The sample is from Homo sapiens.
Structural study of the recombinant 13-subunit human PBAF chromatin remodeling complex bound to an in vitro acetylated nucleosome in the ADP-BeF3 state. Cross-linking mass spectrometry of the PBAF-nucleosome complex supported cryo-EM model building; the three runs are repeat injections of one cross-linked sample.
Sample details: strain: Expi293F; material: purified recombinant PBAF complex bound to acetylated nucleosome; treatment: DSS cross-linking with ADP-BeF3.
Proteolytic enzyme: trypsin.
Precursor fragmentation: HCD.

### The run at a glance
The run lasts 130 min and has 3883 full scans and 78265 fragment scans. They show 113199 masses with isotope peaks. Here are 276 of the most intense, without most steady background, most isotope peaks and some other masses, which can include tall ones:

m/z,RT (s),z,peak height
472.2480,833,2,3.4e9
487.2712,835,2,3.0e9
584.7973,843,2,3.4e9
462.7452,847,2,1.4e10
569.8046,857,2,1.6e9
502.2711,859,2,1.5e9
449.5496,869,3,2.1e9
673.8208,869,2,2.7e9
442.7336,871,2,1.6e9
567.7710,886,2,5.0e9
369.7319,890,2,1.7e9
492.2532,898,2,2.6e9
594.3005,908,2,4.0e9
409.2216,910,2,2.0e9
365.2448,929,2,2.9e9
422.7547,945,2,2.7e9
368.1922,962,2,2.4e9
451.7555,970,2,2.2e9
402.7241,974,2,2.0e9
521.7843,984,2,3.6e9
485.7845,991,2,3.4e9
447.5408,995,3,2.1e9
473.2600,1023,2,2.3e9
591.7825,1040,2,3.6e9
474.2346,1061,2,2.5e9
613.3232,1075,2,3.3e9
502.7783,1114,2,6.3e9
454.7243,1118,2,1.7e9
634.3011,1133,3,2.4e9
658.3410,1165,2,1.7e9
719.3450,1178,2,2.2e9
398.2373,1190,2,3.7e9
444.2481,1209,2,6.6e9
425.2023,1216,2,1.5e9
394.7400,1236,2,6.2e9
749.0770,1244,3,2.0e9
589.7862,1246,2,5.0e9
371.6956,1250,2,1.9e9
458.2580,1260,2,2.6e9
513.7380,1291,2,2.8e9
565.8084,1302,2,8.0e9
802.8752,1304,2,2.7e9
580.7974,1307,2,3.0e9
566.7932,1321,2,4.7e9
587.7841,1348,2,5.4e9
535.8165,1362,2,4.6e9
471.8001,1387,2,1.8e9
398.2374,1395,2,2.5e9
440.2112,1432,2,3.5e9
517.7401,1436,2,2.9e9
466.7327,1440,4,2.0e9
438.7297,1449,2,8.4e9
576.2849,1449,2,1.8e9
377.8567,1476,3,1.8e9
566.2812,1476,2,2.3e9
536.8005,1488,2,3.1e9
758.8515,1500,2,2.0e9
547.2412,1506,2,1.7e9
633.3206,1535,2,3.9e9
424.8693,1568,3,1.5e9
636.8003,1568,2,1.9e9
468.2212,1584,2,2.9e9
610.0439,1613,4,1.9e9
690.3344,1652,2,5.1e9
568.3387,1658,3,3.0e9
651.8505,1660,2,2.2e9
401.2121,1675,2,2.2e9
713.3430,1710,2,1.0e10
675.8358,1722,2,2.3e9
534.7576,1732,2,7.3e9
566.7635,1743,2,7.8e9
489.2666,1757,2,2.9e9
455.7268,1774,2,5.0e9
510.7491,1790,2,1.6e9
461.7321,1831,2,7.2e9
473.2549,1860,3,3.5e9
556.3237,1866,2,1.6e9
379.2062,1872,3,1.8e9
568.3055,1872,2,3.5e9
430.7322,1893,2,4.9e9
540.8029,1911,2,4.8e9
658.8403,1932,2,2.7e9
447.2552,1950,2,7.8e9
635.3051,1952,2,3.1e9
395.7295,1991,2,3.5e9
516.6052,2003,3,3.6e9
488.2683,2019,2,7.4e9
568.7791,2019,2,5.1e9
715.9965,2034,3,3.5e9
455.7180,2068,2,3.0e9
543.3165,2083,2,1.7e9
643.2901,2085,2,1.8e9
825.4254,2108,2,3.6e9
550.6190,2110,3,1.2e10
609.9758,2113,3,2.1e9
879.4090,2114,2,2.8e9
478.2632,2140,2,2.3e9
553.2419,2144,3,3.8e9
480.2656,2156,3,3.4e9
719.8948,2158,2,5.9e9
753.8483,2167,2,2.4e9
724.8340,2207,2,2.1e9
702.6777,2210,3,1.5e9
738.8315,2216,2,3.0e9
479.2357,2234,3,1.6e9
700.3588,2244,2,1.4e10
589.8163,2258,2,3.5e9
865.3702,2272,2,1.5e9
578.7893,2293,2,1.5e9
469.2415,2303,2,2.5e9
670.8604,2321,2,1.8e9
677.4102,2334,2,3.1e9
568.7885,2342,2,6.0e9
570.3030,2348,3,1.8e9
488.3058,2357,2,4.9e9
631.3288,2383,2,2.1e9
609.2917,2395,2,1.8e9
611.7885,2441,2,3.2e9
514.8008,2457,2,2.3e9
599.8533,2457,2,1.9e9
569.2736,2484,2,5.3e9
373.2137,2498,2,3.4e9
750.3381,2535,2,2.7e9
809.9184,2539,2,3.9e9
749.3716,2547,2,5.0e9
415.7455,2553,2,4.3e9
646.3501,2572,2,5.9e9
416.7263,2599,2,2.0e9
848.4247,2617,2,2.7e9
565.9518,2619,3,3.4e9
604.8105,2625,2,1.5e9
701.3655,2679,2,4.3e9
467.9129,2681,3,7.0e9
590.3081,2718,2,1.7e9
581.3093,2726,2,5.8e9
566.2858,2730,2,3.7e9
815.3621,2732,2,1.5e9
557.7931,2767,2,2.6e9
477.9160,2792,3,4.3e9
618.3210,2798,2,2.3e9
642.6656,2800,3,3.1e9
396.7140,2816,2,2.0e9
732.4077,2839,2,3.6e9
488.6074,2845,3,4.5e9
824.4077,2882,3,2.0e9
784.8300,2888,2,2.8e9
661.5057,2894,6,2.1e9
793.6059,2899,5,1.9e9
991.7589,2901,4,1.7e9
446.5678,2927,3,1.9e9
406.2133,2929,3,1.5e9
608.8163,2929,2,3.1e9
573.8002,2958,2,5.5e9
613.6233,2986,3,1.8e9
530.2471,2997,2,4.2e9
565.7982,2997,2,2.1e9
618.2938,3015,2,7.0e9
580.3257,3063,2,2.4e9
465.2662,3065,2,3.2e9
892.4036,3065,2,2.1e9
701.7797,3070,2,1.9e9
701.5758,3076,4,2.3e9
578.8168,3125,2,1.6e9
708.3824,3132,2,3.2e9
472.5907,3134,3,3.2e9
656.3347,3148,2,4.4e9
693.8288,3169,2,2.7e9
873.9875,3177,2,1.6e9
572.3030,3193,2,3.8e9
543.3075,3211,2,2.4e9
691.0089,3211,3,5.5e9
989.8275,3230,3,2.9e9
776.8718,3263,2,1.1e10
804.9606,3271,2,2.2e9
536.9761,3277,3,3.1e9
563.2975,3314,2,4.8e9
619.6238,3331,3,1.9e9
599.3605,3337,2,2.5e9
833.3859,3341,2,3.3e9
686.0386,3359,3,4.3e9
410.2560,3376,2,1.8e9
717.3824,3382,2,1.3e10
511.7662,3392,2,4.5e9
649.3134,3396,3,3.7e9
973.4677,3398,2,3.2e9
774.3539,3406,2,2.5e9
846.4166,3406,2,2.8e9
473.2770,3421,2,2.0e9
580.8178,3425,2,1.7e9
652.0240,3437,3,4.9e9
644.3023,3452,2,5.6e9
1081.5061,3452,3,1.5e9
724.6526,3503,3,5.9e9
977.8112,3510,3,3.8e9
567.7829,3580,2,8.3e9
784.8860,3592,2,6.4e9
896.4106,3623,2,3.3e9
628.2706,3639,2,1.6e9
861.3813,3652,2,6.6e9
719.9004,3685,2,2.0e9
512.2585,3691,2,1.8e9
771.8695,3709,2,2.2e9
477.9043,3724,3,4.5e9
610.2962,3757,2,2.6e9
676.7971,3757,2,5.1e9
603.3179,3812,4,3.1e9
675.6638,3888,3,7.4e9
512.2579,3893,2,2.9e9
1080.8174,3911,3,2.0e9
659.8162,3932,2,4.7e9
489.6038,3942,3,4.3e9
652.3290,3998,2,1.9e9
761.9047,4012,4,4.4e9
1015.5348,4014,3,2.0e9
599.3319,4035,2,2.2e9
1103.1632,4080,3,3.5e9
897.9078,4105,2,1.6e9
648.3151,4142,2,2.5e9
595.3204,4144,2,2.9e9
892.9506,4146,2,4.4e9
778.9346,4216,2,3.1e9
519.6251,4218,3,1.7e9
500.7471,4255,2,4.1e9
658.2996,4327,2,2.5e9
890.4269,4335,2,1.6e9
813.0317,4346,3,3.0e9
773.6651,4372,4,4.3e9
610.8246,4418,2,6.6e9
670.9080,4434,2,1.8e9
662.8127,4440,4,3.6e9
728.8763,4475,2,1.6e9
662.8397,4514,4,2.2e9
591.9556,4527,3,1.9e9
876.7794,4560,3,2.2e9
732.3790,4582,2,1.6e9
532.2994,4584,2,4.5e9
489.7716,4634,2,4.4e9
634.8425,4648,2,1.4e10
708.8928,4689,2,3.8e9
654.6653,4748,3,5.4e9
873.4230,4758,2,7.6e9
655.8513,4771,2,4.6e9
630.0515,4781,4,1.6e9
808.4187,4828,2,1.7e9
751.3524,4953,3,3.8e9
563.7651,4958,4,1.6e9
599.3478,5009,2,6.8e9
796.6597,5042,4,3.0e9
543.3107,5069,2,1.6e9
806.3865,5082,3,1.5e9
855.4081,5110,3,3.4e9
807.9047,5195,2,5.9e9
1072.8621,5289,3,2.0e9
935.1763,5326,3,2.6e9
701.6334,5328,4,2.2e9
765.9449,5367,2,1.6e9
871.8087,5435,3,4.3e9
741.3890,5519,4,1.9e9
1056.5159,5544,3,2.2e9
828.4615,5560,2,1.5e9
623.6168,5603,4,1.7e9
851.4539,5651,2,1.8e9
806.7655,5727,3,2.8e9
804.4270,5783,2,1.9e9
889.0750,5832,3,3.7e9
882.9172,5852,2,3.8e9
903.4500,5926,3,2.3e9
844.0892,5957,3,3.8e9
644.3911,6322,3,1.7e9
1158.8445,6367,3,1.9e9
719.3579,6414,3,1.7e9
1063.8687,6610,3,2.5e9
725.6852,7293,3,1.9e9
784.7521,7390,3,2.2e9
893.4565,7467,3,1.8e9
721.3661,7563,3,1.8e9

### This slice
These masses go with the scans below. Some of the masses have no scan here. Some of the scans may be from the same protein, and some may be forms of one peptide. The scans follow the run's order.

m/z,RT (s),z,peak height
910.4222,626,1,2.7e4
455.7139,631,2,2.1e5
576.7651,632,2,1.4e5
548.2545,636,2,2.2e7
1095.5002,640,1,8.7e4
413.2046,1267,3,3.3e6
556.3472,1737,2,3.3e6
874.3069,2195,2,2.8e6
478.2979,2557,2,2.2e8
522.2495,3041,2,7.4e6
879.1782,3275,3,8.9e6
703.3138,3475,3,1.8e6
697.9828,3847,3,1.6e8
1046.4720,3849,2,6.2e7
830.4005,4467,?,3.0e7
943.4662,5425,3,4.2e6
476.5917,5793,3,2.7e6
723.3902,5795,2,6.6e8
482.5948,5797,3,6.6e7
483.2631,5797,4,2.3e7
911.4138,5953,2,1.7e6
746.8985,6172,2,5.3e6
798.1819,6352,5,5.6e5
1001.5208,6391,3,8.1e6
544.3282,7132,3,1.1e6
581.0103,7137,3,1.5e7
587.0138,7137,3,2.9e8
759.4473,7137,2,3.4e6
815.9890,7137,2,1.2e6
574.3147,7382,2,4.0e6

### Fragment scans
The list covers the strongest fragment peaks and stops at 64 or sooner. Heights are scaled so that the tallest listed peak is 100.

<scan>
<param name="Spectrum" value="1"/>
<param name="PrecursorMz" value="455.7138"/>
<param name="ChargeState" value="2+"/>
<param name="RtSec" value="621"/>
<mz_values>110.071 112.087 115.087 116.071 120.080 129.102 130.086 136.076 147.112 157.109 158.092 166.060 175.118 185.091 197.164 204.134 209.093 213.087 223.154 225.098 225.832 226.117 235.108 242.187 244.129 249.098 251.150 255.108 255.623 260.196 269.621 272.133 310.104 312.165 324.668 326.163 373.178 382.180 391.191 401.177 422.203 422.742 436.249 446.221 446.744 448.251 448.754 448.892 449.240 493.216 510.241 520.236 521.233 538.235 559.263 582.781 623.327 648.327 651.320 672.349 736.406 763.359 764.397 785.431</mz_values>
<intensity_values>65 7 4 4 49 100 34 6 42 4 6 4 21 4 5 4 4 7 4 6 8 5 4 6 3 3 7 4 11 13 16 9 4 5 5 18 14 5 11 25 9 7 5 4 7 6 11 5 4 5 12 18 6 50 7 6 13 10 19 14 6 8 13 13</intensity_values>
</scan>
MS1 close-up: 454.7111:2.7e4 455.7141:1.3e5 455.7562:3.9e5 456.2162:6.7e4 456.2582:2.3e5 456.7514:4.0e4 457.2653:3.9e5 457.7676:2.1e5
Peptide call: FDKESER - 98%
Source protein: Importin subunit beta-1 (KPNB1, Q14974)
Ions assigned: 175.118 is y_1; 648.327 is y_5; 324.668 is y_5^2; 763.359 is y_6; 382.180 is y_6^2; 391.191 is b_3; 520.236 is b_4; 157.109 is y_1-H2O; 158.092 is y_1-NH3; 373.178 is y_3-H2O; 235.108 is a_2; 112.087 is imm R-NH3; 120.080 is imm F

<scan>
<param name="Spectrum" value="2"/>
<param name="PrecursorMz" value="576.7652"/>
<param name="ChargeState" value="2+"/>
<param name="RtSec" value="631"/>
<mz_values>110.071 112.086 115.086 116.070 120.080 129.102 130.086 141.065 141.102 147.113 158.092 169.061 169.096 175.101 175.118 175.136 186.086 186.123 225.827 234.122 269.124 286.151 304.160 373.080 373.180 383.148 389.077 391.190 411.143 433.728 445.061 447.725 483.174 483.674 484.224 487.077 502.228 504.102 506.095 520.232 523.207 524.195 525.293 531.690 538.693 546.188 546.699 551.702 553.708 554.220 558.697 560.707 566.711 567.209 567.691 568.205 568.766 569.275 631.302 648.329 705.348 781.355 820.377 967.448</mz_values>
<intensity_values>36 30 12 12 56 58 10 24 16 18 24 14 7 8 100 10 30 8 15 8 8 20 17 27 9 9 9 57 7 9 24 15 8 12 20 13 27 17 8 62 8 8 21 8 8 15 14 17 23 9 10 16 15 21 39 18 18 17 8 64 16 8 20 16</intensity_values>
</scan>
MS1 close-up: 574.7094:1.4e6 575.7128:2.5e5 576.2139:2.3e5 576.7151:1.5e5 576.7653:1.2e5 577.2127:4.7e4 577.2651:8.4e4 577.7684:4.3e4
Peptide call: ANFD[Carbamidomethyl]KESER - 60%; or ANFDK[Carbamidomethyl]ESER - 15%
The site of the modification is ambiguous.
Source protein: Importin subunit beta-1 (KPNB1, Q14974), if the peptide is right
Ions assigned for the leading candidate: 175.118 is y_1; 304.160 is y_2; 391.190 is y_3; 520.232 is y_4; 648.329 is y_5; 820.377 is y_6; 967.448 is y_7; 484.224 is y_7^2; 186.086 is b_2; 286.151 is y_2-H2O; 373.180 is y_3-H2O; 502.228 is y_4-H2O; 631.302 is y_5-NH3; 169.061 is b_2-NH3; 158.092 is a_2; 112.086 is imm R-NH3; 120.080 is imm F

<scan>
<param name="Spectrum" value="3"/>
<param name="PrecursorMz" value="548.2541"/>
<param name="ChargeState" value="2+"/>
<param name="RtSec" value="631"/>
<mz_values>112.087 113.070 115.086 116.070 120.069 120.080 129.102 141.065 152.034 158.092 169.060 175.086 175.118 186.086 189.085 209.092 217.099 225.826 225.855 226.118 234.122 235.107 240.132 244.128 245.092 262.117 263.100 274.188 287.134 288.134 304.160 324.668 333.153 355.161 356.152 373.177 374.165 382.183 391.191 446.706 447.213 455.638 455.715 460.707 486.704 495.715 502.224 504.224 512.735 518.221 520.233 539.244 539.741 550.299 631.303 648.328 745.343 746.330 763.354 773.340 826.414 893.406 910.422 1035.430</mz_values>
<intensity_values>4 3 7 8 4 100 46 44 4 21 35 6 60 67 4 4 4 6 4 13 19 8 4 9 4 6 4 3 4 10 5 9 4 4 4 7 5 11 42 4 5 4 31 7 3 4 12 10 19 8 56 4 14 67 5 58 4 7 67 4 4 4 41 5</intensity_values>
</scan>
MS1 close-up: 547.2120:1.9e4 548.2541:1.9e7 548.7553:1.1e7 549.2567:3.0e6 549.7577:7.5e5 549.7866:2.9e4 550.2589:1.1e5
Against scan 1, this peptide measures about 185.08 Da heavier. Recurring here: scan 1's y_1, y_5, y_5^2, y_6 and y_6^2.
Peptide call: ANFDKESER - 99%
Source protein: Importin subunit beta-1 (KPNB1, Q14974)
Ions assigned: 175.118 is y_1; 304.160 is y_2; 391.191 is y_3; 520.233 is y_4; 648.328 is y_5; 324.668 is y_5^2; 763.354 is y_6; 382.183 is y_6^2; 910.422 is y_7; 455.715 is y_7^2; 512.735 is y_8^2; 186.086 is b_2; 333.153 is b_3; 287.134 is y_2-NH3; 374.165 is y_3-NH3; 502.224 is y_4-H2O; 631.303 is y_5-NH3; 745.343 is y_6-H2O; 746.330 is y_6-NH3; 446.706 is y_7-H2O^2; 504.224 is y_8-NH3^2; 169.060 is b_2-NH3; 158.092 is a_2; 539.244 is parent-H2O^2; 539.741 is parent-NH3^2; 234.122 is internal NF-CO; 235.107 is internal FD-CO; 244.128 is internal DK; 262.117 is internal NF; 263.100 is internal FD; 112.087 is imm R-NH3; 120.080 is imm F

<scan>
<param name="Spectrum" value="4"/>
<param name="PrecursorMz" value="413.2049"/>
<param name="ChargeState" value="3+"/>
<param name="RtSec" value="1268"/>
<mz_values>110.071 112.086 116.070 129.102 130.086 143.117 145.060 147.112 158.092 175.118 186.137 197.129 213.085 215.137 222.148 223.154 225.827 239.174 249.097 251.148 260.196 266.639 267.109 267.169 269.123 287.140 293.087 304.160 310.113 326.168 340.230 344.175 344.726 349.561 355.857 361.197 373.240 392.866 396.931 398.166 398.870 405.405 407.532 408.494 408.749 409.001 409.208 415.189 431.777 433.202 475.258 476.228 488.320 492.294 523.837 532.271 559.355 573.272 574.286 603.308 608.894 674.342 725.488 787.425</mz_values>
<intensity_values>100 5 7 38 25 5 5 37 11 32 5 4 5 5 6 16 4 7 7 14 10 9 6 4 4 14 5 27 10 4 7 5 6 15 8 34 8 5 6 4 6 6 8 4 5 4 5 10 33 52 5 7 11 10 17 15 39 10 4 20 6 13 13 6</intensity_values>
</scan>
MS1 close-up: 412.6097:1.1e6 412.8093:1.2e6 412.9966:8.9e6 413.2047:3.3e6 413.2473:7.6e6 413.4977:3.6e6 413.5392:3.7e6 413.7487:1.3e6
Peptide call: EHIK[Carbamyl]NPDWR - 70%
Source protein: Importin subunit beta-1 (KPNB1, Q14974), if the peptide is right
Ions assigned: 175.118 is y_1; 361.197 is y_2; 476.228 is y_3; 573.272 is y_4; 287.140 is y_4^2; 267.109 is b_2; 158.092 is y_1-NH3; 344.175 is y_2-NH3; 249.097 is b_2-H2O; 407.532 is parent-NH3^3; 110.071 is imm H; 112.086 is imm R-NH3

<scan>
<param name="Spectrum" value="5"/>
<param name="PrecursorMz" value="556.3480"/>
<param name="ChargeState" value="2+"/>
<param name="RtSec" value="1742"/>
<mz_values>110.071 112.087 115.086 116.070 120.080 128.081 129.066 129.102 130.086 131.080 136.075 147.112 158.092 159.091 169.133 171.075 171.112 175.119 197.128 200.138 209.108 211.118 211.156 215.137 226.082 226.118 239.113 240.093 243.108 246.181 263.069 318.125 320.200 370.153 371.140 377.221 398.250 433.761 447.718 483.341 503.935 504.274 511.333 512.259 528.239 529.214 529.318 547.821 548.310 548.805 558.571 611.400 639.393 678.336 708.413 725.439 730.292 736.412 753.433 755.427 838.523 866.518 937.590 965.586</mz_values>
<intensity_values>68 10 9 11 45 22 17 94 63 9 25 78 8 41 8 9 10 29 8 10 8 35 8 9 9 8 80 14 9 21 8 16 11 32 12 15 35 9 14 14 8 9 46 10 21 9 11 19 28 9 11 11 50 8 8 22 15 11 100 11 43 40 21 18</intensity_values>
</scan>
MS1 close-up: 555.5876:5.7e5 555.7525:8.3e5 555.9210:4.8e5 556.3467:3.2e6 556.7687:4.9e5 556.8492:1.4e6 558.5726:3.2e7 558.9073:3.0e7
Peptide call: RVAALQNLVK - 99%
Source protein: Importin subunit beta-1 (KPNB1, Q14974)
Ions assigned: 147.112 is y_1; 246.181 is y_2; 398.250 is b_4; 511.333 is b_5; 639.393 is b_6; 320.200 is b_6^2; 753.433 is b_7; 377.221 is b_7^2; 866.518 is b_8; 433.761 is b_8^2; 965.586 is b_9; 129.102 is y_1-H2O; 130.086 is y_1-NH3; 736.412 is b_7-NH3; 483.341 is a_5; 611.400 is a_6; 725.439 is a_7; 838.523 is a_8; 937.590 is a_9; 112.087 is imm R-NH3

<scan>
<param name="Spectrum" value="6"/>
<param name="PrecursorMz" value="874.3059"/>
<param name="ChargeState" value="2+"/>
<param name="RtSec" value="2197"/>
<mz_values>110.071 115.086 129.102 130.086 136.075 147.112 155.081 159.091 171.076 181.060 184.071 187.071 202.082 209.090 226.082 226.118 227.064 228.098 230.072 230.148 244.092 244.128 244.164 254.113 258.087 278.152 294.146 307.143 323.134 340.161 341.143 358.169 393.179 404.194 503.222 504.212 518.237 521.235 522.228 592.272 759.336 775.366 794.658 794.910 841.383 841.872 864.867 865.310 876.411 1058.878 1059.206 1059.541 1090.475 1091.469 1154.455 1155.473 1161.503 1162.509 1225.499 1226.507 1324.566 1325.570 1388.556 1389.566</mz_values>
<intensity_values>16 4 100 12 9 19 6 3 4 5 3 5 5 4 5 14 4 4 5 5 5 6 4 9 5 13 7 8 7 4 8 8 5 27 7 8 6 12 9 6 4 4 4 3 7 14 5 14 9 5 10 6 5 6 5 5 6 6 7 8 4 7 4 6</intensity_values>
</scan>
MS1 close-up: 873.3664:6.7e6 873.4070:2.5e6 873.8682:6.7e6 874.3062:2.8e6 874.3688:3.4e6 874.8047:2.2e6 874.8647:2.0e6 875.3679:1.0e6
Peptide call: QDENDDDD[Dehydrated]DWNPC[Carbamidomethyl]K - 10%; or QDENDDDDD[Dehydrated]WNPC[Carbamidomethyl]K - 10%; or QDENDD[Dehydrated]DDDWNPC[Carbamidomethyl]K - 10%; or QDENDDD[Dehydrated]DDWNPC[Carbamidomethyl]K - 10%
The site of the modification is ambiguous.
Source protein: Importin subunit beta-1 (KPNB1, Q14974), if the peptide is right
Ions assigned for the leading candidate: 147.112 is y_1; 307.143 is y_2; 404.194 is y_3; 518.237 is y_4; 244.092 is b_2; 129.102 is y_1-H2O; 130.086 is y_1-NH3; 226.082 is b_2-H2O; 227.064 is b_2-NH3; 865.310 is parent-H2O^2; 159.091 is imm W

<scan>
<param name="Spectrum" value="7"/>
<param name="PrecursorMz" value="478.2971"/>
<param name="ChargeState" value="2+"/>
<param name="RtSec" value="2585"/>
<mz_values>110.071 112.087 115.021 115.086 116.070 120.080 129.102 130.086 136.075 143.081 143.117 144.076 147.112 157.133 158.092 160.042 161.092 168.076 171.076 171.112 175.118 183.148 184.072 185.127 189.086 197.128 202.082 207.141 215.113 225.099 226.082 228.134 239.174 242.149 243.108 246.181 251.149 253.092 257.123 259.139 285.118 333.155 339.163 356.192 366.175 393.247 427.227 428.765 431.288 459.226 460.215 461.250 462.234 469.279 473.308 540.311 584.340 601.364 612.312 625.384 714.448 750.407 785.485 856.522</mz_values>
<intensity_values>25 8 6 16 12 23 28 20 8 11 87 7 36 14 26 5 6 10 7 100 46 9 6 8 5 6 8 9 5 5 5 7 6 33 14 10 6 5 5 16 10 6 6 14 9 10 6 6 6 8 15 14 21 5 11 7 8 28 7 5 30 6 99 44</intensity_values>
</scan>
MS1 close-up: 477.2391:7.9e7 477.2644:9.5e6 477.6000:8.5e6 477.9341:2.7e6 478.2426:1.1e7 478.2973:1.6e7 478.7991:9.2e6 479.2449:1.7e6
Against scan 5, this peptide measures about 156.10 Da lighter. Recurring here: that scan's y_1 and y_2. Shifted by that mass: scan 5's b_4 to 242.149 (b_3 here).
Peptide call: VAALQNLVK - 99%
Source protein: Importin subunit beta-1 (KPNB1, Q14974)
Ions assigned: 147.112 is y_1; 246.181 is y_2; 473.308 is y_4; 601.364 is y_5; 714.448 is y_6; 785.485 is y_7; 393.247 is y_7^2; 856.522 is y_8; 428.765 is y_8^2; 171.112 is b_2; 242.149 is b_3; 129.102 is y_1-H2O; 130.086 is y_1-NH3; 584.340 is y_5-NH3; 143.117 is a_2; 115.086 is internal AA-CO; 143.081 is internal AA; 157.133 is internal AL-CO; 185.127 is internal AL; 215.113 is internal QN-CO; 228.134 is internal NL; 243.108 is internal QN; 356.192 is internal LQN; 427.227 is internal ALQN

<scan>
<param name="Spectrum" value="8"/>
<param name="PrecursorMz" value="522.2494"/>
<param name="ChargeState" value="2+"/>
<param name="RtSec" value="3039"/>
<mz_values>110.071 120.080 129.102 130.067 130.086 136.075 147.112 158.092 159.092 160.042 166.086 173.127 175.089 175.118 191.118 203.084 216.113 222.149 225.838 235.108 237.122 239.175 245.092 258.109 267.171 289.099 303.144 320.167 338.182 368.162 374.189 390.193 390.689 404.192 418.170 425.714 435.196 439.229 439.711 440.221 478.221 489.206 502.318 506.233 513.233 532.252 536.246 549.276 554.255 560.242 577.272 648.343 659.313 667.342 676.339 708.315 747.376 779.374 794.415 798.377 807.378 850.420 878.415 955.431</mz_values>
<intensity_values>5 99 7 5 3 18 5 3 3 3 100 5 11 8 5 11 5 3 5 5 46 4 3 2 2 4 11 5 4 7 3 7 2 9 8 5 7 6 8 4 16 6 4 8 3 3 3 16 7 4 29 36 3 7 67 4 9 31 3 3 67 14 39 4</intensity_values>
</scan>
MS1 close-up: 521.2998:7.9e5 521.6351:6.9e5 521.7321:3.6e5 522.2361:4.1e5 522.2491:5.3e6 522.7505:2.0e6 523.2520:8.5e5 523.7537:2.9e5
Peptide call: YRDAAVMAF - 99%
Source protein: Importin subunit beta-1 (KPNB1, Q14974)
Ions assigned: 166.086 is y_1; 237.122 is y_2; 368.162 is y_3; 320.167 is b_2; 435.196 is b_3; 506.233 is b_4; 577.272 is b_5; 676.339 is b_6; 807.378 is b_7; 404.192 is b_7^2; 878.415 is b_8; 439.711 is b_8^2; 303.144 is b_2-NH3; 418.170 is b_3-NH3; 489.206 is b_4-NH3; 560.242 is b_5-NH3; 659.313 is b_6-NH3; 549.276 is a_5; 648.343 is a_6; 850.420 is a_8; 175.089 is internal MA-CO; 203.084 is internal MA; 258.109 is internal DAA; 120.080 is imm F; 136.075 is imm Y

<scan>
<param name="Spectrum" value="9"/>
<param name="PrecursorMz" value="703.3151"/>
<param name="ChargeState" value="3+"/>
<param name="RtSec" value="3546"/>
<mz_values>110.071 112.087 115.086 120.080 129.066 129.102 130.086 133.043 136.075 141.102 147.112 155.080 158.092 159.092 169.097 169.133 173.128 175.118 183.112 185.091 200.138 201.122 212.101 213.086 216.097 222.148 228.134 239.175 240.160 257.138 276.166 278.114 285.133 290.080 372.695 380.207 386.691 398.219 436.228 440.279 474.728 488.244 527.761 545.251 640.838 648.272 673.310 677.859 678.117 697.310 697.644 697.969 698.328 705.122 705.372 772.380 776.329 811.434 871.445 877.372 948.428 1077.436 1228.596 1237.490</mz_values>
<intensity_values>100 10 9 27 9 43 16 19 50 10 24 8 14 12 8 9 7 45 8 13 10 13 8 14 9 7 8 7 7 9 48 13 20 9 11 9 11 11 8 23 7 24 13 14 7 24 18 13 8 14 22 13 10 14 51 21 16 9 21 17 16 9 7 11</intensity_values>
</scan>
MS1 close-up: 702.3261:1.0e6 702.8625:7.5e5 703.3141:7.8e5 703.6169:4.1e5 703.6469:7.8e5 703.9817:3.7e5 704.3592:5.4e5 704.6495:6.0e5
Peptide call: HFIM[Oxidation]QVVC[Carbamidomethyl]EATQC[Carbamidomethyl]PDTR - 99%
Source protein: Importin subunit beta-1 (KPNB1, Q14974)
Ions assigned: 175.118 is y_1; 276.166 is y_2; 488.244 is y_4; 648.272 is y_5; 776.329 is y_6; 877.372 is y_7; 948.428 is y_8; 1237.490 is y_10; 285.133 is b_2; 398.219 is b_3; 545.251 is b_4; 673.310 is b_5; 772.380 is b_6; 386.691 is b_6^2; 871.445 is b_7; 436.228 is b_7^2; 158.092 is y_1-NH3; 380.207 is b_3-H2O; 257.138 is a_2; 697.310 is parent-H2O^3; 697.644 is parent-NH3^3; 185.091 is internal PD-CO; 200.138 is internal QV-CO; 213.086 is internal PD; 228.134 is internal QV; 290.080 is internal C[Carbamidomethyl]E; 110.071 is imm H; 112.087 is imm R-NH3; 120.080 is imm F; 133.043 is imm C(cam)

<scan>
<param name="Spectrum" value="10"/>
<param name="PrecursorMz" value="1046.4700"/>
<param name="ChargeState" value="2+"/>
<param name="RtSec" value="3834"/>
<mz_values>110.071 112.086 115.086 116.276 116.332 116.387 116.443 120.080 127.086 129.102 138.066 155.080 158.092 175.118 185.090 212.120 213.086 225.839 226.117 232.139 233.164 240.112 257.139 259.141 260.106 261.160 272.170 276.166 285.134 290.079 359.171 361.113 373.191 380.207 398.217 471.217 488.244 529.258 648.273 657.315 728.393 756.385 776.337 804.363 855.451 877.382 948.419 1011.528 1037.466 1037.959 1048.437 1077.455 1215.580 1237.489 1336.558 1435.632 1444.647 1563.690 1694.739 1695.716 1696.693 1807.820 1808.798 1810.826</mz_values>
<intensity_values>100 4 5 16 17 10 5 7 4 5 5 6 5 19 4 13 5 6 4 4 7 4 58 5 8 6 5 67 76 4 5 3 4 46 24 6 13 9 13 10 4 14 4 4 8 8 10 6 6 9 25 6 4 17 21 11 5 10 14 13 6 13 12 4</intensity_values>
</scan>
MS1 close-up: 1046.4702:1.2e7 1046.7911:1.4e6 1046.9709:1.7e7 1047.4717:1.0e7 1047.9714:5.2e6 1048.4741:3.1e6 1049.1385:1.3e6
Against scan 9, this peptide measures about 16.00 Da lighter. The peaks in common include scan 9's y_1, y_2, y_4, y_5, y_6, y_7, y_8 and y_10. Shifted by that mass: that scan's b_4 to 529.258, b_5 to 657.315, b_6 to 756.385, b_7 to 855.451.
Peptide call: HFIMQVVC[Carbamidomethyl]EATQC[Carbamidomethyl]PDTR - 99%
Source protein: Importin subunit beta-1 (KPNB1, Q14974)
Ions assigned: 175.118 is y_1; 276.166 is y_2; 488.244 is y_4; 648.273 is y_5; 776.337 is y_6; 877.382 is y_7; 948.419 is y_8; 1077.455 is y_9; 1237.489 is y_10; 1336.558 is y_11; 1435.632 is y_12; 1563.690 is y_13; 1694.739 is y_14; 1807.820 is y_15; 285.134 is b_2; 398.217 is b_3; 529.258 is b_4; 657.315 is b_5; 756.385 is b_6; 855.451 is b_7; 158.092 is y_1-NH3; 259.141 is y_2-NH3; 471.217 is y_4-NH3; 380.207 is b_3-H2O; 257.139 is a_2; 728.393 is a_6; 1037.466 is parent-H2O^2; 1037.959 is parent-NH3^2; 185.090 is internal PD-CO; 213.086 is internal PD; 233.164 is internal FI-CO; 260.106 is internal MQ; 261.160 is internal FI; 290.079 is internal C[Carbamidomethyl]E; 359.171 is internal MQV; 373.191 is internal IMQ; 110.071 is imm H; 112.086 is imm R-NH3; 120.080 is imm F

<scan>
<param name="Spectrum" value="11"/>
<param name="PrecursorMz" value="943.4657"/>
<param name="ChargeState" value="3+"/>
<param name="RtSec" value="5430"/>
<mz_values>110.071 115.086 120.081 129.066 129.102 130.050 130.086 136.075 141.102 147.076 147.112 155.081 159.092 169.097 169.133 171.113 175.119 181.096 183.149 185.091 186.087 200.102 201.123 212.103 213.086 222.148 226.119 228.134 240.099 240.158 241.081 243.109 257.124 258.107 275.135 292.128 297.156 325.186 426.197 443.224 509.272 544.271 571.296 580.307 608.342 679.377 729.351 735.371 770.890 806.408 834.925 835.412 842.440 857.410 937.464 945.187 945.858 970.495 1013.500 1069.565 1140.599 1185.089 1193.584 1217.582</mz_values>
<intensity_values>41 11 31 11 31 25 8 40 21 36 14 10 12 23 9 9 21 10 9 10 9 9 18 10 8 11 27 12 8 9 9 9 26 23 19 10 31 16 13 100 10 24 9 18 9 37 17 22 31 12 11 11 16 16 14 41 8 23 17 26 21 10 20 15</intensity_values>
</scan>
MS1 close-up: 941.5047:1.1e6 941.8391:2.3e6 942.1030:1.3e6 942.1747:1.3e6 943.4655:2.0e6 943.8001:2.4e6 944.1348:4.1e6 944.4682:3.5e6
Peptide call: LC[Carbamidomethyl]DAVAVLLNM[Oxidation]RNPDGGFATYETKR selected as M+1 - 45%
Source protein: Lanosterol synthase (LSS, P48449), if the peptide is right
Ions assigned: 175.119 is y_1; 729.351 is b_7; 842.440 is b_8; 1069.565 is b_10; 735.371 is b_13-NH3^2; 937.464 is parent-NH3^3; 120.081 is imm F; 136.075 is imm Y

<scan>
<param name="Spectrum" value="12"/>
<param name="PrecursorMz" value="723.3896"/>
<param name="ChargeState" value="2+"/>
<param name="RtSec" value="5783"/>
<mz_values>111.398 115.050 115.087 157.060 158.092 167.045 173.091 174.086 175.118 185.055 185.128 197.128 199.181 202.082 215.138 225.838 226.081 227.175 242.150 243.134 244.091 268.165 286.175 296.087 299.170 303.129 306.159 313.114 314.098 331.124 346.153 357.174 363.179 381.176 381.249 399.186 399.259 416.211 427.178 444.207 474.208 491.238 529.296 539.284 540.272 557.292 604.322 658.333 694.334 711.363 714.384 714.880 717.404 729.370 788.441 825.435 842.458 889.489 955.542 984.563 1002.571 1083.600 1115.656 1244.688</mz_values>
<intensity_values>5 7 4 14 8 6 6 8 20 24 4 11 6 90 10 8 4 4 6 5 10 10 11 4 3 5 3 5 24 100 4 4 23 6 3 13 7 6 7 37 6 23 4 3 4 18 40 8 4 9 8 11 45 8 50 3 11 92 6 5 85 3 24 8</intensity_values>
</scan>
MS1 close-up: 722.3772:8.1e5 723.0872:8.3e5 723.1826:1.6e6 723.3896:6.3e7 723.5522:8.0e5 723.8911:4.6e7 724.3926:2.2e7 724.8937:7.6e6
Peptide call: SNEILTAIIQGMR - 99%
Source protein: Importin subunit beta-1 (KPNB1, Q14974)
Ions assigned: 175.118 is y_1; 306.159 is y_2; 363.179 is y_3; 491.238 is y_4; 604.322 is y_5; 717.404 is y_6; 788.441 is y_7; 889.489 is y_8; 1002.571 is y_9; 1115.656 is y_10; 1244.688 is y_11; 202.082 is b_2; 331.124 is b_3; 444.207 is b_4; 557.292 is b_5; 658.333 is b_6; 729.370 is b_7; 842.458 is b_8; 955.542 is b_9; 1083.600 is b_10; 158.092 is y_1-NH3; 346.153 is y_3-NH3; 474.208 is y_4-NH3; 984.563 is y_9-H2O; 185.055 is b_2-NH3; 313.114 is b_3-H2O; 314.098 is b_3-NH3; 427.178 is b_4-NH3; 539.284 is b_5-H2O; 711.363 is b_7-H2O; 825.435 is b_8-NH3; 174.086 is a_2; 303.129 is a_3; 416.211 is a_4; 529.296 is a_5; 714.384 is parent-H2O^2; 714.880 is parent-NH3^2; 173.091 is internal TA; 185.128 is internal AI; 197.128 is internal LT-H2O; 199.181 is internal IL-CO; 215.138 is internal LT; 226.081 is internal NE-H2O; 227.175 is internal IL; 242.150 is internal IQ; 243.134 is internal EI; 244.091 is internal NE; 268.165 is internal LTA-H2O; 286.175 is internal LTA; 299.170 is internal IQG; 357.174 is internal NEI; 399.259 is internal ILTA

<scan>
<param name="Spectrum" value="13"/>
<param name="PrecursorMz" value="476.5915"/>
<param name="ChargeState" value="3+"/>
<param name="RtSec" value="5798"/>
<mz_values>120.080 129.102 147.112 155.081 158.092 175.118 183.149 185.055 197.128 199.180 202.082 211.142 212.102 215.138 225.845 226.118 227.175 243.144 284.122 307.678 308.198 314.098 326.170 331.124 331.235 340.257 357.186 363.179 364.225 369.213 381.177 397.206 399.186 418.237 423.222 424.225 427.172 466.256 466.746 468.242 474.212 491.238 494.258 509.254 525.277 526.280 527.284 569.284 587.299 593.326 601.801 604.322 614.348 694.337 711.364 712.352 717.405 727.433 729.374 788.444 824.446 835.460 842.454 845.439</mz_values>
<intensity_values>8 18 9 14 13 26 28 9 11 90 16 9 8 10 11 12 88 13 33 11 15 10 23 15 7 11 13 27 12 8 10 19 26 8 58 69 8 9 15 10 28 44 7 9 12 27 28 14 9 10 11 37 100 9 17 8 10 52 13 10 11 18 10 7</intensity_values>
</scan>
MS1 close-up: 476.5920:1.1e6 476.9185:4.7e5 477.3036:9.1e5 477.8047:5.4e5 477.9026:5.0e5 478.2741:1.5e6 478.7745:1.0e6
Against scan 12, the neutral mass is about 18.01 Da lighter. Recurring here: that scan's b_2, b_3, y_1, y_3, y_4, y_5, y_6 and y_7. Moved by the same mass: scan 12's b_7 to 711.364, b_8 to 824.446.
Peptide call: SNEILT[Dehydrated]AIIQGMR - 85%
Source protein: Importin subunit beta-1 (KPNB1, Q14974)
Ions assigned: 175.118 is y_1; 363.179 is y_3; 491.238 is y_4; 604.322 is y_5; 717.405 is y_6; 788.444 is y_7; 202.082 is b_2; 331.124 is b_3; 711.364 is b_7; 824.446 is b_8; 158.092 is y_1-NH3; 474.212 is y_4-NH3; 587.299 is y_5-NH3; 185.055 is b_2-NH3; 314.098 is b_3-NH3; 694.337 is b_7-NH3

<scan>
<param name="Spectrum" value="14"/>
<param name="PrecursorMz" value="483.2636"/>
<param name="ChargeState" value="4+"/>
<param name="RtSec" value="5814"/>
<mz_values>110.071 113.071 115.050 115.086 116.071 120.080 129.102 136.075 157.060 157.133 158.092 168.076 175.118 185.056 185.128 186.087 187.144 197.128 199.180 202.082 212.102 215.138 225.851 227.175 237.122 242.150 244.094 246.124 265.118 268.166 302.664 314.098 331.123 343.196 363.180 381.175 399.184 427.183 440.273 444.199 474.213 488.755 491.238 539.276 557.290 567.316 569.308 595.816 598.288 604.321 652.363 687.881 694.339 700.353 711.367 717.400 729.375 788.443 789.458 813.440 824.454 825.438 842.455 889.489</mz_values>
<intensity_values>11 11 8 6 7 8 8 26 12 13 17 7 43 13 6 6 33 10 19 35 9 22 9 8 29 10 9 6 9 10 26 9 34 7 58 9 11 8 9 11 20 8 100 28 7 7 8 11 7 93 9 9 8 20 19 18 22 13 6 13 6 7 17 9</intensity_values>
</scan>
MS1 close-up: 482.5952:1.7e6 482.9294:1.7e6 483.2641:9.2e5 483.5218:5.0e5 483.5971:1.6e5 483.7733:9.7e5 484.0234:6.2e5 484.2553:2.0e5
Against scan 12, the neutral mass is about 484.26 Da heavier. Shared peaks include scan 12's y_1, y_3, y_4, y_5, y_6, y_7 and y_8.
Peptide call: LQDKSNEILTAIIQGMR - 99%
Source protein: Importin subunit beta-1 (KPNB1, Q14974)
Ions assigned: 175.118 is y_1; 363.180 is y_3; 491.238 is y_4; 246.124 is y_4^2; 604.321 is y_5; 302.664 is y_5^2; 717.400 is y_6; 788.443 is y_7; 889.489 is y_8; 242.150 is b_2; 158.092 is y_1-NH3; 474.213 is y_4-NH3; 331.123 is internal SNE

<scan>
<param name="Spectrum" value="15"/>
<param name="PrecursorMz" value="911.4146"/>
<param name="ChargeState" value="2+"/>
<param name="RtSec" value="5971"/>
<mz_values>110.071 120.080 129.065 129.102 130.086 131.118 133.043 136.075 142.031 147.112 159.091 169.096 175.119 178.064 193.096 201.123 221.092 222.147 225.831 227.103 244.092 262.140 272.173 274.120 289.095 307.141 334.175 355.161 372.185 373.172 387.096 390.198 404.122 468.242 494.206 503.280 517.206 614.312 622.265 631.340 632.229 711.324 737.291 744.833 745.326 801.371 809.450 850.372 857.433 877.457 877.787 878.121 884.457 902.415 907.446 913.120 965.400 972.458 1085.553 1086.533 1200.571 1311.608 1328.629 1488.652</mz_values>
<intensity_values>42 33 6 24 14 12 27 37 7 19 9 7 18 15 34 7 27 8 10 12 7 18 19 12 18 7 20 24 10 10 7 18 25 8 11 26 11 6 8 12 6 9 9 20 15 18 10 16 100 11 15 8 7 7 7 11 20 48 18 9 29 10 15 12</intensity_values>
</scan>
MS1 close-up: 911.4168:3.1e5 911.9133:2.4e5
Peptide call: GYIC[Carbamidomethyl]QDIDPEQLQDK - 99%
Source protein: Importin subunit beta-1 (KPNB1, Q14974)
Ions assigned: 147.112 is y_1; 262.140 is y_2; 390.198 is y_3; 503.280 is y_4; 631.340 is y_5; 857.433 is y_7; 972.458 is y_8; 1085.553 is y_9; 1200.571 is y_10; 1328.629 is y_11; 1488.652 is y_12; 744.833 is y_12^2; 801.371 is y_13^2; 221.092 is b_2; 334.175 is b_3; 494.206 is b_4; 622.265 is b_5; 737.291 is b_6; 850.372 is b_7; 965.400 is b_8; 129.102 is y_1-H2O; 130.086 is y_1-NH3; 372.185 is y_3-H2O; 373.172 is y_3-NH3; 614.312 is y_5-NH3; 1311.608 is y_11-NH3; 193.096 is a_2; 902.415 is parent-H2O^2; 227.103 is internal PE; 244.092 is internal QD; 274.120 is internal IC[Carbamidomethyl]; 289.095 is internal C[Carbamidomethyl]Q; 355.161 is internal PEQ; 404.122 is internal C[Carbamidomethyl]QD; 468.242 is internal PEQL; 517.206 is internal IC[Carbamidomethyl]QD; 711.324 is internal PEQLQD; 133.043 is imm C(cam); 136.075 is imm Y

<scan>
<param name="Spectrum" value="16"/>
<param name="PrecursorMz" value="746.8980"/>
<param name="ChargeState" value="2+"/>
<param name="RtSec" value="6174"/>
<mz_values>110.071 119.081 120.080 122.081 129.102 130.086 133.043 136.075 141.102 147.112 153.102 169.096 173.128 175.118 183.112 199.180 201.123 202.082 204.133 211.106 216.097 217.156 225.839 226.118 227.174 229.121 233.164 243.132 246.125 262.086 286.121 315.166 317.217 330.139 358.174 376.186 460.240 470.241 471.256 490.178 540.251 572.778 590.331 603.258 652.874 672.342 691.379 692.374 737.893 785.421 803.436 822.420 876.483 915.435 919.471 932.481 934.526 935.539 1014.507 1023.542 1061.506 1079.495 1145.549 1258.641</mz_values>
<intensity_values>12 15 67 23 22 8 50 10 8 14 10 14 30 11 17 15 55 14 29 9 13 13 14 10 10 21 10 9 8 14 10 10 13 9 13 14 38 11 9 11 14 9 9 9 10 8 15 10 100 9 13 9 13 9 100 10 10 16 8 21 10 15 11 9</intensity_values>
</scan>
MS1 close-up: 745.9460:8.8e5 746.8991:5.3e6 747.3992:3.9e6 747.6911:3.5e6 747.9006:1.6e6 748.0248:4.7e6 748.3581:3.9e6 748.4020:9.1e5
Peptide call: MGPALFAITIEAMK - 85%
Source protein: Importin subunit beta-1 (KPNB1, Q14974)
Ions assigned: 147.112 is y_1; 876.483 is y_8; 1023.542 is y_9; 286.121 is b_3; 470.241 is b_5; 129.102 is y_1-H2O; 130.086 is y_1-NH3; 737.893 is parent-H2O^2; 226.118 is internal GPA; 120.080 is imm F

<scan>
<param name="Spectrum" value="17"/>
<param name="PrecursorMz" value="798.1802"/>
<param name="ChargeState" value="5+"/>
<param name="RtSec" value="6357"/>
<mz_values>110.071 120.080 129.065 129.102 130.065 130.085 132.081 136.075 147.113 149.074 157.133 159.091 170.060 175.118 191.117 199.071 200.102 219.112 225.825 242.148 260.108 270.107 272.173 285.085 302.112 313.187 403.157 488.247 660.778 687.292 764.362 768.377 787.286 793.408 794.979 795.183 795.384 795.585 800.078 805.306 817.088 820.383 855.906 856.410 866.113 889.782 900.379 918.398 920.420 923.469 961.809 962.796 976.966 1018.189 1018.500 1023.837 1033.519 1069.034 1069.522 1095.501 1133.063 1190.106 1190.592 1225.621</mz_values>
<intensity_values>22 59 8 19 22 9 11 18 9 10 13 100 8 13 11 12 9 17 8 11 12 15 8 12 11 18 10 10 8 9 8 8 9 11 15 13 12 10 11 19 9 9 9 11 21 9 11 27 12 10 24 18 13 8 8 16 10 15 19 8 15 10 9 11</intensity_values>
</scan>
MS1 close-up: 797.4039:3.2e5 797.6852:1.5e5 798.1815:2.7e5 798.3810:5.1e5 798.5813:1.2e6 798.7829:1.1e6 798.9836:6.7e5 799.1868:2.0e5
Peptide call: MQGTN[Deamidated]GSQIWDTAFAIQALLEAGGHHRPEFSSC[Carbamidomethyl]LQK - 90%
Source protein: Lanosterol synthase (LSS, P48449)
Ions assigned: 147.113 is y_1; 1095.501 is y_9; 820.383 is y_14^2; 855.906 is y_15^2; 920.420 is y_16^2; 976.966 is y_17^2; 1033.519 is y_18^2; 1069.034 is y_19^2; 1133.063 is y_20^2; 793.408 is y_21^3; 817.088 is y_22^3; 866.113 is y_23^3; 889.782 is y_24^3; 923.469 is y_25^3; 961.809 is y_26^3; 1023.837 is y_27^3; 1190.592 is y_32^3; 260.108 is b_2; 805.306 is b_8; 918.398 is b_9; 129.102 is y_1-H2O; 130.085 is y_1-NH3; 900.379 is b_9-H2O; 129.065 is internal AG; 191.117 is internal AF-CO; 200.102 is internal QA; 219.112 is internal AF; 242.148 is internal QI; 302.112 is internal WD; 313.187 is internal AIQ; 403.157 is internal WDT; 488.247 is internal GHHR; 110.071 is imm H; 120.080 is imm F; 159.091 is imm W; 856.410 is y_15^2 iso1

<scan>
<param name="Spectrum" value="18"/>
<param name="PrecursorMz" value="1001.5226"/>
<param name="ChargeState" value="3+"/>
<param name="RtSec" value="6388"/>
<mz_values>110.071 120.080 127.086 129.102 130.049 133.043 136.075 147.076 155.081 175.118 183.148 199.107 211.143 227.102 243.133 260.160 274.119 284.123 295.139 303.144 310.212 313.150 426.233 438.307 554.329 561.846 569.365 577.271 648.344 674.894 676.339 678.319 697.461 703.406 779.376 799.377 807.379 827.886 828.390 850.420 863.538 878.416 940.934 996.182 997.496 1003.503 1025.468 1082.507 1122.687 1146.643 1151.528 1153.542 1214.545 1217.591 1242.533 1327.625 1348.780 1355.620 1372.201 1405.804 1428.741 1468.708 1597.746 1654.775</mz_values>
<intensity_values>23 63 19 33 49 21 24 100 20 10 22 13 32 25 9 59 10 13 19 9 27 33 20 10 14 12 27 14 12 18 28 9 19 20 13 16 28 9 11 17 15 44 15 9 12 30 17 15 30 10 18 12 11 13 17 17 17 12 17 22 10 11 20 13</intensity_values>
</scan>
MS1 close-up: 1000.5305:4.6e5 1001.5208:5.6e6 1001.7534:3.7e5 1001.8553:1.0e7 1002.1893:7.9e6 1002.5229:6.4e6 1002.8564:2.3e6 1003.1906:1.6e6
Against scan 8, the neutral mass is about 1959.06 Da heavier. Recurring here: scan 8's b_5, b_6, b_7 and b_8.
Peptide call: YRDAAVMAFGC[Carbamidomethyl]ILEGPEPSQLKPLVIQ - 90%
Source protein: Importin subunit beta-1 (KPNB1, Q14974)
Ions assigned: 147.076 is y_1; 260.160 is y_2; 569.365 is y_5; 697.461 is y_6; 1122.687 is y_10; 561.846 is y_10^2; 1348.780 is y_12; 674.894 is y_12^2; 1405.804 is y_13; 703.406 is y_13^2; 577.271 is b_5; 676.339 is b_6; 807.379 is b_7; 878.416 is b_8; 1082.507 is b_10; 1242.533 is b_11; 1355.620 is b_12; 678.319 is b_12^2; 1468.708 is b_13; 1597.746 is b_14; 799.377 is b_14^2; 1654.775 is b_15; 827.886 is b_15^2; 940.934 is b_17^2; 1153.542 is b_21^2; 1217.591 is b_22^2; 1372.201 is b_25^2; 1428.741 is b_26^2; 130.049 is y_1-NH3; 243.133 is y_2-NH3; 303.144 is b_2-NH3; 648.344 is a_6; 850.420 is a_8; 1214.545 is a_11; 1327.625 is a_12; 127.086 is internal GP-CO; 155.081 is internal GP; 183.148 is internal PL-CO; 199.107 is internal PE-CO; 211.143 is internal PL; 227.102 is internal PE; 274.119 is internal C[Carbamidomethyl]I; 284.123 is internal EGP; 295.139 is internal PSQ-H2O; 310.212 is internal PLV; 313.150 is internal PSQ; 426.233 is internal PSQL; 438.307 is internal KPLV; 554.329 is internal PSQLK; 120.080 is imm F; 133.043 is imm C(cam); 136.075 is imm Y; 828.390 is b_15^2 iso1

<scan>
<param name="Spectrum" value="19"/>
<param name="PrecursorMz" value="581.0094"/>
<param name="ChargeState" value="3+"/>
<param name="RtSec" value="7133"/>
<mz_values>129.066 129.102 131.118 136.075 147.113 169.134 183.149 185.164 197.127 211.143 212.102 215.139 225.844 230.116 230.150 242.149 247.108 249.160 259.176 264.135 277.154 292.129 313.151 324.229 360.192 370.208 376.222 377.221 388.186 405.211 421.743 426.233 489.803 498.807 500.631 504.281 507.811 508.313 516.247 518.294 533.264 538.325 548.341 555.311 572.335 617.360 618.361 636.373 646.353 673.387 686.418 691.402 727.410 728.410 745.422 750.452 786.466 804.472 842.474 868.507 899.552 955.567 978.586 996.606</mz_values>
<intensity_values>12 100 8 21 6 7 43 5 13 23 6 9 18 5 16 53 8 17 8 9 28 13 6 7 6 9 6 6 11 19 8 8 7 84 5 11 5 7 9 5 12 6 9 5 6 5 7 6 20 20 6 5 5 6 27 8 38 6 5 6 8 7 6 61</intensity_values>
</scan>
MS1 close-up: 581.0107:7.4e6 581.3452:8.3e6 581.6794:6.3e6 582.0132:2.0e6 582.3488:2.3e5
Peptide call: GALQYLVPILTQTLT[Dehydrated]K - 80%; or GALQYLVPILTQT[Dehydrated]LTK - 10%
The site of the modification is ambiguous.
Source protein: Importin subunit beta-1 (KPNB1, Q14974)
Ions assigned for the leading candidate: 147.113 is y_1; 230.150 is y_2; 572.335 is y_5; 673.387 is y_6; 786.466 is y_7; 899.552 is y_8; 996.606 is y_9; 498.807 is y_9^2; 548.341 is y_10^2; 686.418 is y_12^2; 750.452 is y_13^2; 500.631 is y_13^3; 538.325 is y_14^3; 129.066 is b_2; 242.149 is b_3; 370.208 is b_4; 533.264 is b_5; 646.353 is b_6; 745.422 is b_7; 842.474 is b_8; 955.567 is b_9; 129.102 is y_1-H2O; 555.311 is y_5-NH3; 978.586 is y_9-H2O; 489.803 is y_9-H2O^2; 516.247 is b_5-NH3; 727.410 is b_7-H2O; 618.361 is a_6; 169.134 is internal VP-CO; 183.149 is internal PI-CO; 197.127 is internal VP; 211.143 is internal PI; 215.139 is internal LT; 249.160 is internal YL-CO; 264.135 is internal QY-CO; 277.154 is internal YL; 292.129 is internal QY; 324.229 is internal PIL; 376.222 is internal YLV; 405.211 is internal LQY; 426.233 is internal QTLT[Dehydrated]; 504.281 is internal QYLV; 518.294 is internal LQYL; 136.075 is imm Y

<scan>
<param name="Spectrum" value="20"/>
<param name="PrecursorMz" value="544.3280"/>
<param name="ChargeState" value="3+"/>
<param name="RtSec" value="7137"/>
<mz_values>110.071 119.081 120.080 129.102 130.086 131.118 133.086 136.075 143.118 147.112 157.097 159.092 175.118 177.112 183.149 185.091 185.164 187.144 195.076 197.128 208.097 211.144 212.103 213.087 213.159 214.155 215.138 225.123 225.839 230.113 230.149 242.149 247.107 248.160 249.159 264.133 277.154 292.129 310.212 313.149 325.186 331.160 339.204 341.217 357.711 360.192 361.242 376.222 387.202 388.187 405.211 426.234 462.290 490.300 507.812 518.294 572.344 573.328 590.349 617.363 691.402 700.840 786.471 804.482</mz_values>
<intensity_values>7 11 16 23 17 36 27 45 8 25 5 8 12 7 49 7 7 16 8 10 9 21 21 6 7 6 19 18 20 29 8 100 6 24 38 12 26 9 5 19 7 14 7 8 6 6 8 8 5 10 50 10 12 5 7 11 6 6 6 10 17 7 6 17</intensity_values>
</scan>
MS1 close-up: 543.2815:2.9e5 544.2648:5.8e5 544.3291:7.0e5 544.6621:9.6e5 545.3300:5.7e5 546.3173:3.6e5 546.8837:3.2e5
Peptide call: LQYLVPILTQTLTK - 99%
Source protein: Importin subunit beta-1 (KPNB1, Q14974)
Ions assigned: 147.112 is y_1; 248.160 is y_2; 361.242 is y_3; 462.290 is y_4; 590.349 is y_5; 691.402 is y_6; 804.482 is y_7; 507.812 is y_9^2; 242.149 is b_2; 405.211 is b_3; 518.294 is b_4; 617.363 is b_5; 129.102 is y_1-H2O; 130.086 is y_1-NH3; 230.149 is y_2-H2O; 572.344 is y_5-H2O; 786.471 is y_7-H2O; 225.123 is b_2-NH3; 387.202 is b_3-H2O; 388.187 is b_3-NH3; 214.155 is a_2; 490.300 is a_4; 183.149 is internal PI-CO; 185.164 is internal LV-CO; 187.144 is internal LT-CO; 197.128 is internal VP; 211.144 is internal PI; 212.103 is internal TQ-H2O; 213.159 is internal LV; 215.138 is internal LT; 230.113 is internal TQ; 249.159 is internal YL-CO; 264.133 is internal QY-CO; 277.154 is internal YL; 292.129 is internal QY; 310.212 is internal LVP; 313.149 is internal TQT-H2O; 331.160 is internal TQT; 376.222 is internal YLV; 136.075 is imm Y

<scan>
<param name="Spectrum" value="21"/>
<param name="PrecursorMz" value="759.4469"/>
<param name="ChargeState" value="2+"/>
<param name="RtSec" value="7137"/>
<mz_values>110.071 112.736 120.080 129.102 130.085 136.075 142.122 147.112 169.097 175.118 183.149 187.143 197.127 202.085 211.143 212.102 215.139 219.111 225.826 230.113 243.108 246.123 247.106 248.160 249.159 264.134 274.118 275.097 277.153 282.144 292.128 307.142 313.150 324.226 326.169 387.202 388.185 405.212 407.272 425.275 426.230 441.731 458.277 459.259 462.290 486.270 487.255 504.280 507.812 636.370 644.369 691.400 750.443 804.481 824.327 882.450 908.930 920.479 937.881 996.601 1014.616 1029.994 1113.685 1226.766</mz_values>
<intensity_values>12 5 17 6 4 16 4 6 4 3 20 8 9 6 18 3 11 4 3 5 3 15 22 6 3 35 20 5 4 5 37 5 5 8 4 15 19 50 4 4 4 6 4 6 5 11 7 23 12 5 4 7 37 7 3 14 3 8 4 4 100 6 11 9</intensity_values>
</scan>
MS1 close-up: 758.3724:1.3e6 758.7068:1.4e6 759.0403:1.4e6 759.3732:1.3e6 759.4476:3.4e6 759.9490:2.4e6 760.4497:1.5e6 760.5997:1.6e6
Relative to scan 20, the neutral mass is about 113.08 Da lighter. The peaks in common include scan 20's y_1, y_2, y_4, y_6, y_7 and y_9^2. Shifted by that mass: scan 20's b_3 to 292.128 (b_2 here), b_4 to 405.212 (b_3 here), b_5 to 504.280 (b_4 here).
Peptide call: QYLVPILTQTLTK - 99%
Source protein: Importin subunit beta-1 (KPNB1, Q14974)
Ions assigned: 147.112 is y_1; 248.160 is y_2; 462.290 is y_4; 691.400 is y_6; 804.481 is y_7; 1014.616 is y_9; 507.812 is y_9^2; 1113.685 is y_10; 1226.766 is y_11; 292.128 is b_2; 405.212 is b_3; 504.280 is b_4; 129.102 is y_1-H2O; 130.085 is y_1-NH3; 996.601 is y_9-H2O; 274.118 is b_2-H2O; 387.202 is b_3-H2O; 388.185 is b_3-NH3; 486.270 is b_4-H2O; 487.255 is b_4-NH3; 264.134 is a_2; 750.443 is parent-H2O^2; 183.149 is internal PI-CO; 187.143 is internal LT-CO; 197.127 is internal VP; 211.143 is internal PI; 212.102 is internal TQ-H2O; 215.139 is internal LT; 230.113 is internal TQ; 249.159 is internal YL-CO; 277.153 is internal YL; 324.226 is internal PIL; 425.275 is internal PILT; 136.075 is imm Y

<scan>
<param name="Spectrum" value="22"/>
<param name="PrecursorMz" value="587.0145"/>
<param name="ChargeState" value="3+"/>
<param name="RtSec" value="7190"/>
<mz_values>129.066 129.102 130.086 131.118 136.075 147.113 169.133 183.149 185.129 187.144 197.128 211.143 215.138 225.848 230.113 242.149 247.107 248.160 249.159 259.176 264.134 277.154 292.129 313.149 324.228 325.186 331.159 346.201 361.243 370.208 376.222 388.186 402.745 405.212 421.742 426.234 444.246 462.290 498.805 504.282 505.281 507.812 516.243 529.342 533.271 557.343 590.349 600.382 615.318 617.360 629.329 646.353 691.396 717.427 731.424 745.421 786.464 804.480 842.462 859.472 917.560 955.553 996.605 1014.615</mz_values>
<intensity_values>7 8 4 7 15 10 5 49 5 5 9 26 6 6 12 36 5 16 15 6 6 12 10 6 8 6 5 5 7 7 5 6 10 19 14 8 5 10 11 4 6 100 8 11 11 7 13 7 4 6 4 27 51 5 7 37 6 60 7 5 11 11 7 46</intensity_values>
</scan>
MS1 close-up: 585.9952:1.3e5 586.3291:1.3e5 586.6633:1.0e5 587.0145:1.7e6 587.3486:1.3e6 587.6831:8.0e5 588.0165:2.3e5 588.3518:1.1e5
Against scan 20, the neutral mass is about 128.06 Da heavier. Recurring here: scan 20's y_1, y_2, y_3, y_4, y_5, y_6, y_7 and y_9^2. Moved by the same mass: that scan's b_2 to 370.208 (b_4 here), b_3 to 533.271 (b_5 here), b_4 to 646.353 (b_6 here), b_5 to 745.421 (b_7 here).
Peptide call: GALQYLVPILTQTLTK - 99%
Source protein: Importin subunit beta-1 (KPNB1, Q14974)
Ions assigned: 147.113 is y_1; 248.160 is y_2; 361.243 is y_3; 462.290 is y_4; 590.349 is y_5; 691.396 is y_6; 346.201 is y_6^2; 804.480 is y_7; 402.745 is y_7^2; 917.560 is y_8; 1014.615 is y_9; 507.812 is y_9^2; 557.343 is y_10^2; 129.066 is b_2; 242.149 is b_3; 370.208 is b_4; 533.271 is b_5; 646.353 is b_6; 745.421 is b_7; 955.553 is b_9; 129.102 is y_1-H2O; 130.086 is y_1-NH3; 786.464 is y_7-H2O; 996.605 is y_9-H2O; 498.805 is y_9-H2O^2; 516.243 is b_5-NH3; 629.329 is b_6-NH3; 717.427 is a_7; 169.133 is internal VP-CO; 183.149 is internal PI-CO; 185.129 is internal AL; 187.144 is internal LT-CO; 197.128 is internal VP; 211.143 is internal PI; 215.138 is internal LT; 230.113 is internal TQ; 249.159 is internal YL-CO; 264.134 is internal QY-CO; 277.154 is internal YL; 292.129 is internal QY; 313.149 is internal TQT-H2O; 324.228 is internal PIL; 331.159 is internal TQT; 376.222 is internal YLV; 405.212 is internal LQY; 444.246 is internal LTQT; 504.282 is internal QYLV; 136.075 is imm Y

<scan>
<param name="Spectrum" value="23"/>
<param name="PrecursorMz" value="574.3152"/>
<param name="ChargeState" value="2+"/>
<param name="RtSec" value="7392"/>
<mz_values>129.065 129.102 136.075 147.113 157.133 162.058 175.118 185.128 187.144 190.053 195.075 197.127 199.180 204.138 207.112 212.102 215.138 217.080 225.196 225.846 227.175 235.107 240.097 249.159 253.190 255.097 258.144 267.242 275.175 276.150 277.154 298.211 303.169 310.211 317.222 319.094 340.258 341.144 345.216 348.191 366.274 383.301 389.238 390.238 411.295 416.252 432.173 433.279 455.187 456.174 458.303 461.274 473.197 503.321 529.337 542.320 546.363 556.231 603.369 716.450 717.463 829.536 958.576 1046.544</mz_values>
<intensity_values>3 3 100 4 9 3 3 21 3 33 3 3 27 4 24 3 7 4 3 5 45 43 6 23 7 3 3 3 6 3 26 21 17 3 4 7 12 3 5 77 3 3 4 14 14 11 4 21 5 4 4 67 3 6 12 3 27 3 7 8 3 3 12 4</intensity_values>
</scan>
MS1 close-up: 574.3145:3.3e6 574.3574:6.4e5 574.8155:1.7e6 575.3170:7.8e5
Peptide call: [Acetyl]-M[Oxidation]ELITILEK - 90%
Source protein: Importin subunit beta-1 (KPNB1, Q14974)
Ions assigned: 147.113 is y_1; 276.150 is y_2; 389.238 is y_3; 603.369 is y_5; 716.450 is y_6; 829.536 is y_7; 958.576 is y_8; 190.053 is b_1; 319.094 is b_2; 432.173 is b_3; 129.102 is y_1-H2O; 258.144 is y_2-H2O; 255.097 is b_2-CH4SO; 162.058 is a_1; 542.320 is parent-CH4SO^2

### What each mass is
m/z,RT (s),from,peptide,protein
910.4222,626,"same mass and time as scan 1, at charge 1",FDKESER,KPNB1
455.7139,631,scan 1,FDKESER,KPNB1
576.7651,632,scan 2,ANFD[Carbamidomethyl]KESER (uncertain),"KPNB1, if the peptide is right"
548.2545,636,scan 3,ANFDKESER,KPNB1
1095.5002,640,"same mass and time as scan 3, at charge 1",ANFDKESER,KPNB1
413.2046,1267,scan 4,EHIK[Carbamyl]NPDWR (uncertain),"KPNB1, if the peptide is right"
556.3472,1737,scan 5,RVAALQNLVK,KPNB1
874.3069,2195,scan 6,QDENDDDD[Dehydrated]DWNPC[Carbamidomethyl]K (only a guess),"KPNB1, if the peptide is right"
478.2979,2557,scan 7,VAALQNLVK,KPNB1
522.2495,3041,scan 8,YRDAAVMAF,KPNB1
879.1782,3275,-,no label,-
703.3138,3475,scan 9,HFIM[Oxidation]QVVC[Carbamidomethyl]EATQC[Carbamidomethyl]PDTR,KPNB1
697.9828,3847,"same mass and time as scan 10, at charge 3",HFIMQVVC[Carbamidomethyl]EATQC[Carbamidomethyl]PDTR,KPNB1
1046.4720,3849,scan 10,HFIMQVVC[Carbamidomethyl]EATQC[Carbamidomethyl]PDTR,KPNB1
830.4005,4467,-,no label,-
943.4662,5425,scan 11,LC[Carbamidomethyl]DAVAVLLNM[Oxidation]RNPDGGFATYETKR selected as M+1 (only a guess),"LSS, if the peptide is right"
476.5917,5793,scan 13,SNEILT[Dehydrated]AIIQGMR,KPNB1
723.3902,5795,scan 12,SNEILTAIIQGMR,KPNB1
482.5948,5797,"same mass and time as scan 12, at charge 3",SNEILTAIIQGMR,KPNB1
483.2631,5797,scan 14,LQDKSNEILTAIIQGMR,KPNB1
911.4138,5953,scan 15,GYIC[Carbamidomethyl]QDIDPEQLQDK,KPNB1
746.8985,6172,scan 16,MGPALFAITIEAMK,KPNB1
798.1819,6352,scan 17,MQGTN[Deamidated]GSQIWDTAFAIQALLEAGGHHRPEFSSC[Carbamidomethyl]LQK,LSS
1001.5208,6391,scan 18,YRDAAVMAFGC[Carbamidomethyl]ILEGPEPSQLKPLVIQ,KPNB1
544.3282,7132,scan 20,LQYLVPILTQTLTK,KPNB1
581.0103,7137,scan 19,GALQYLVPILTQTLT[Dehydrated]K (site uncertain),KPNB1
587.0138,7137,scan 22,GALQYLVPILTQTLTK,KPNB1
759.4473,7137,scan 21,QYLVPILTQTLTK,KPNB1
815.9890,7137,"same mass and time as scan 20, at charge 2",LQYLVPILTQTLTK,KPNB1
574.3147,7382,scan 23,[Acetyl]-M[Oxidation]ELITILEK,KPNB1

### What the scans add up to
- Scans 1, 3, 5, 7, 8, 9, 10, 12, 13, 14, 15, 16, 18, 19, 20, 21, 22 and 23: 15 peptides of Importin subunit beta-1 (KPNB1, Q14974). These scans cover residues 1-9, 155-182, 207-232, 234-243, 256-269, 317-332 and 382-408 of its 876 residues. Scans 2, 4 and 6 may belong here too.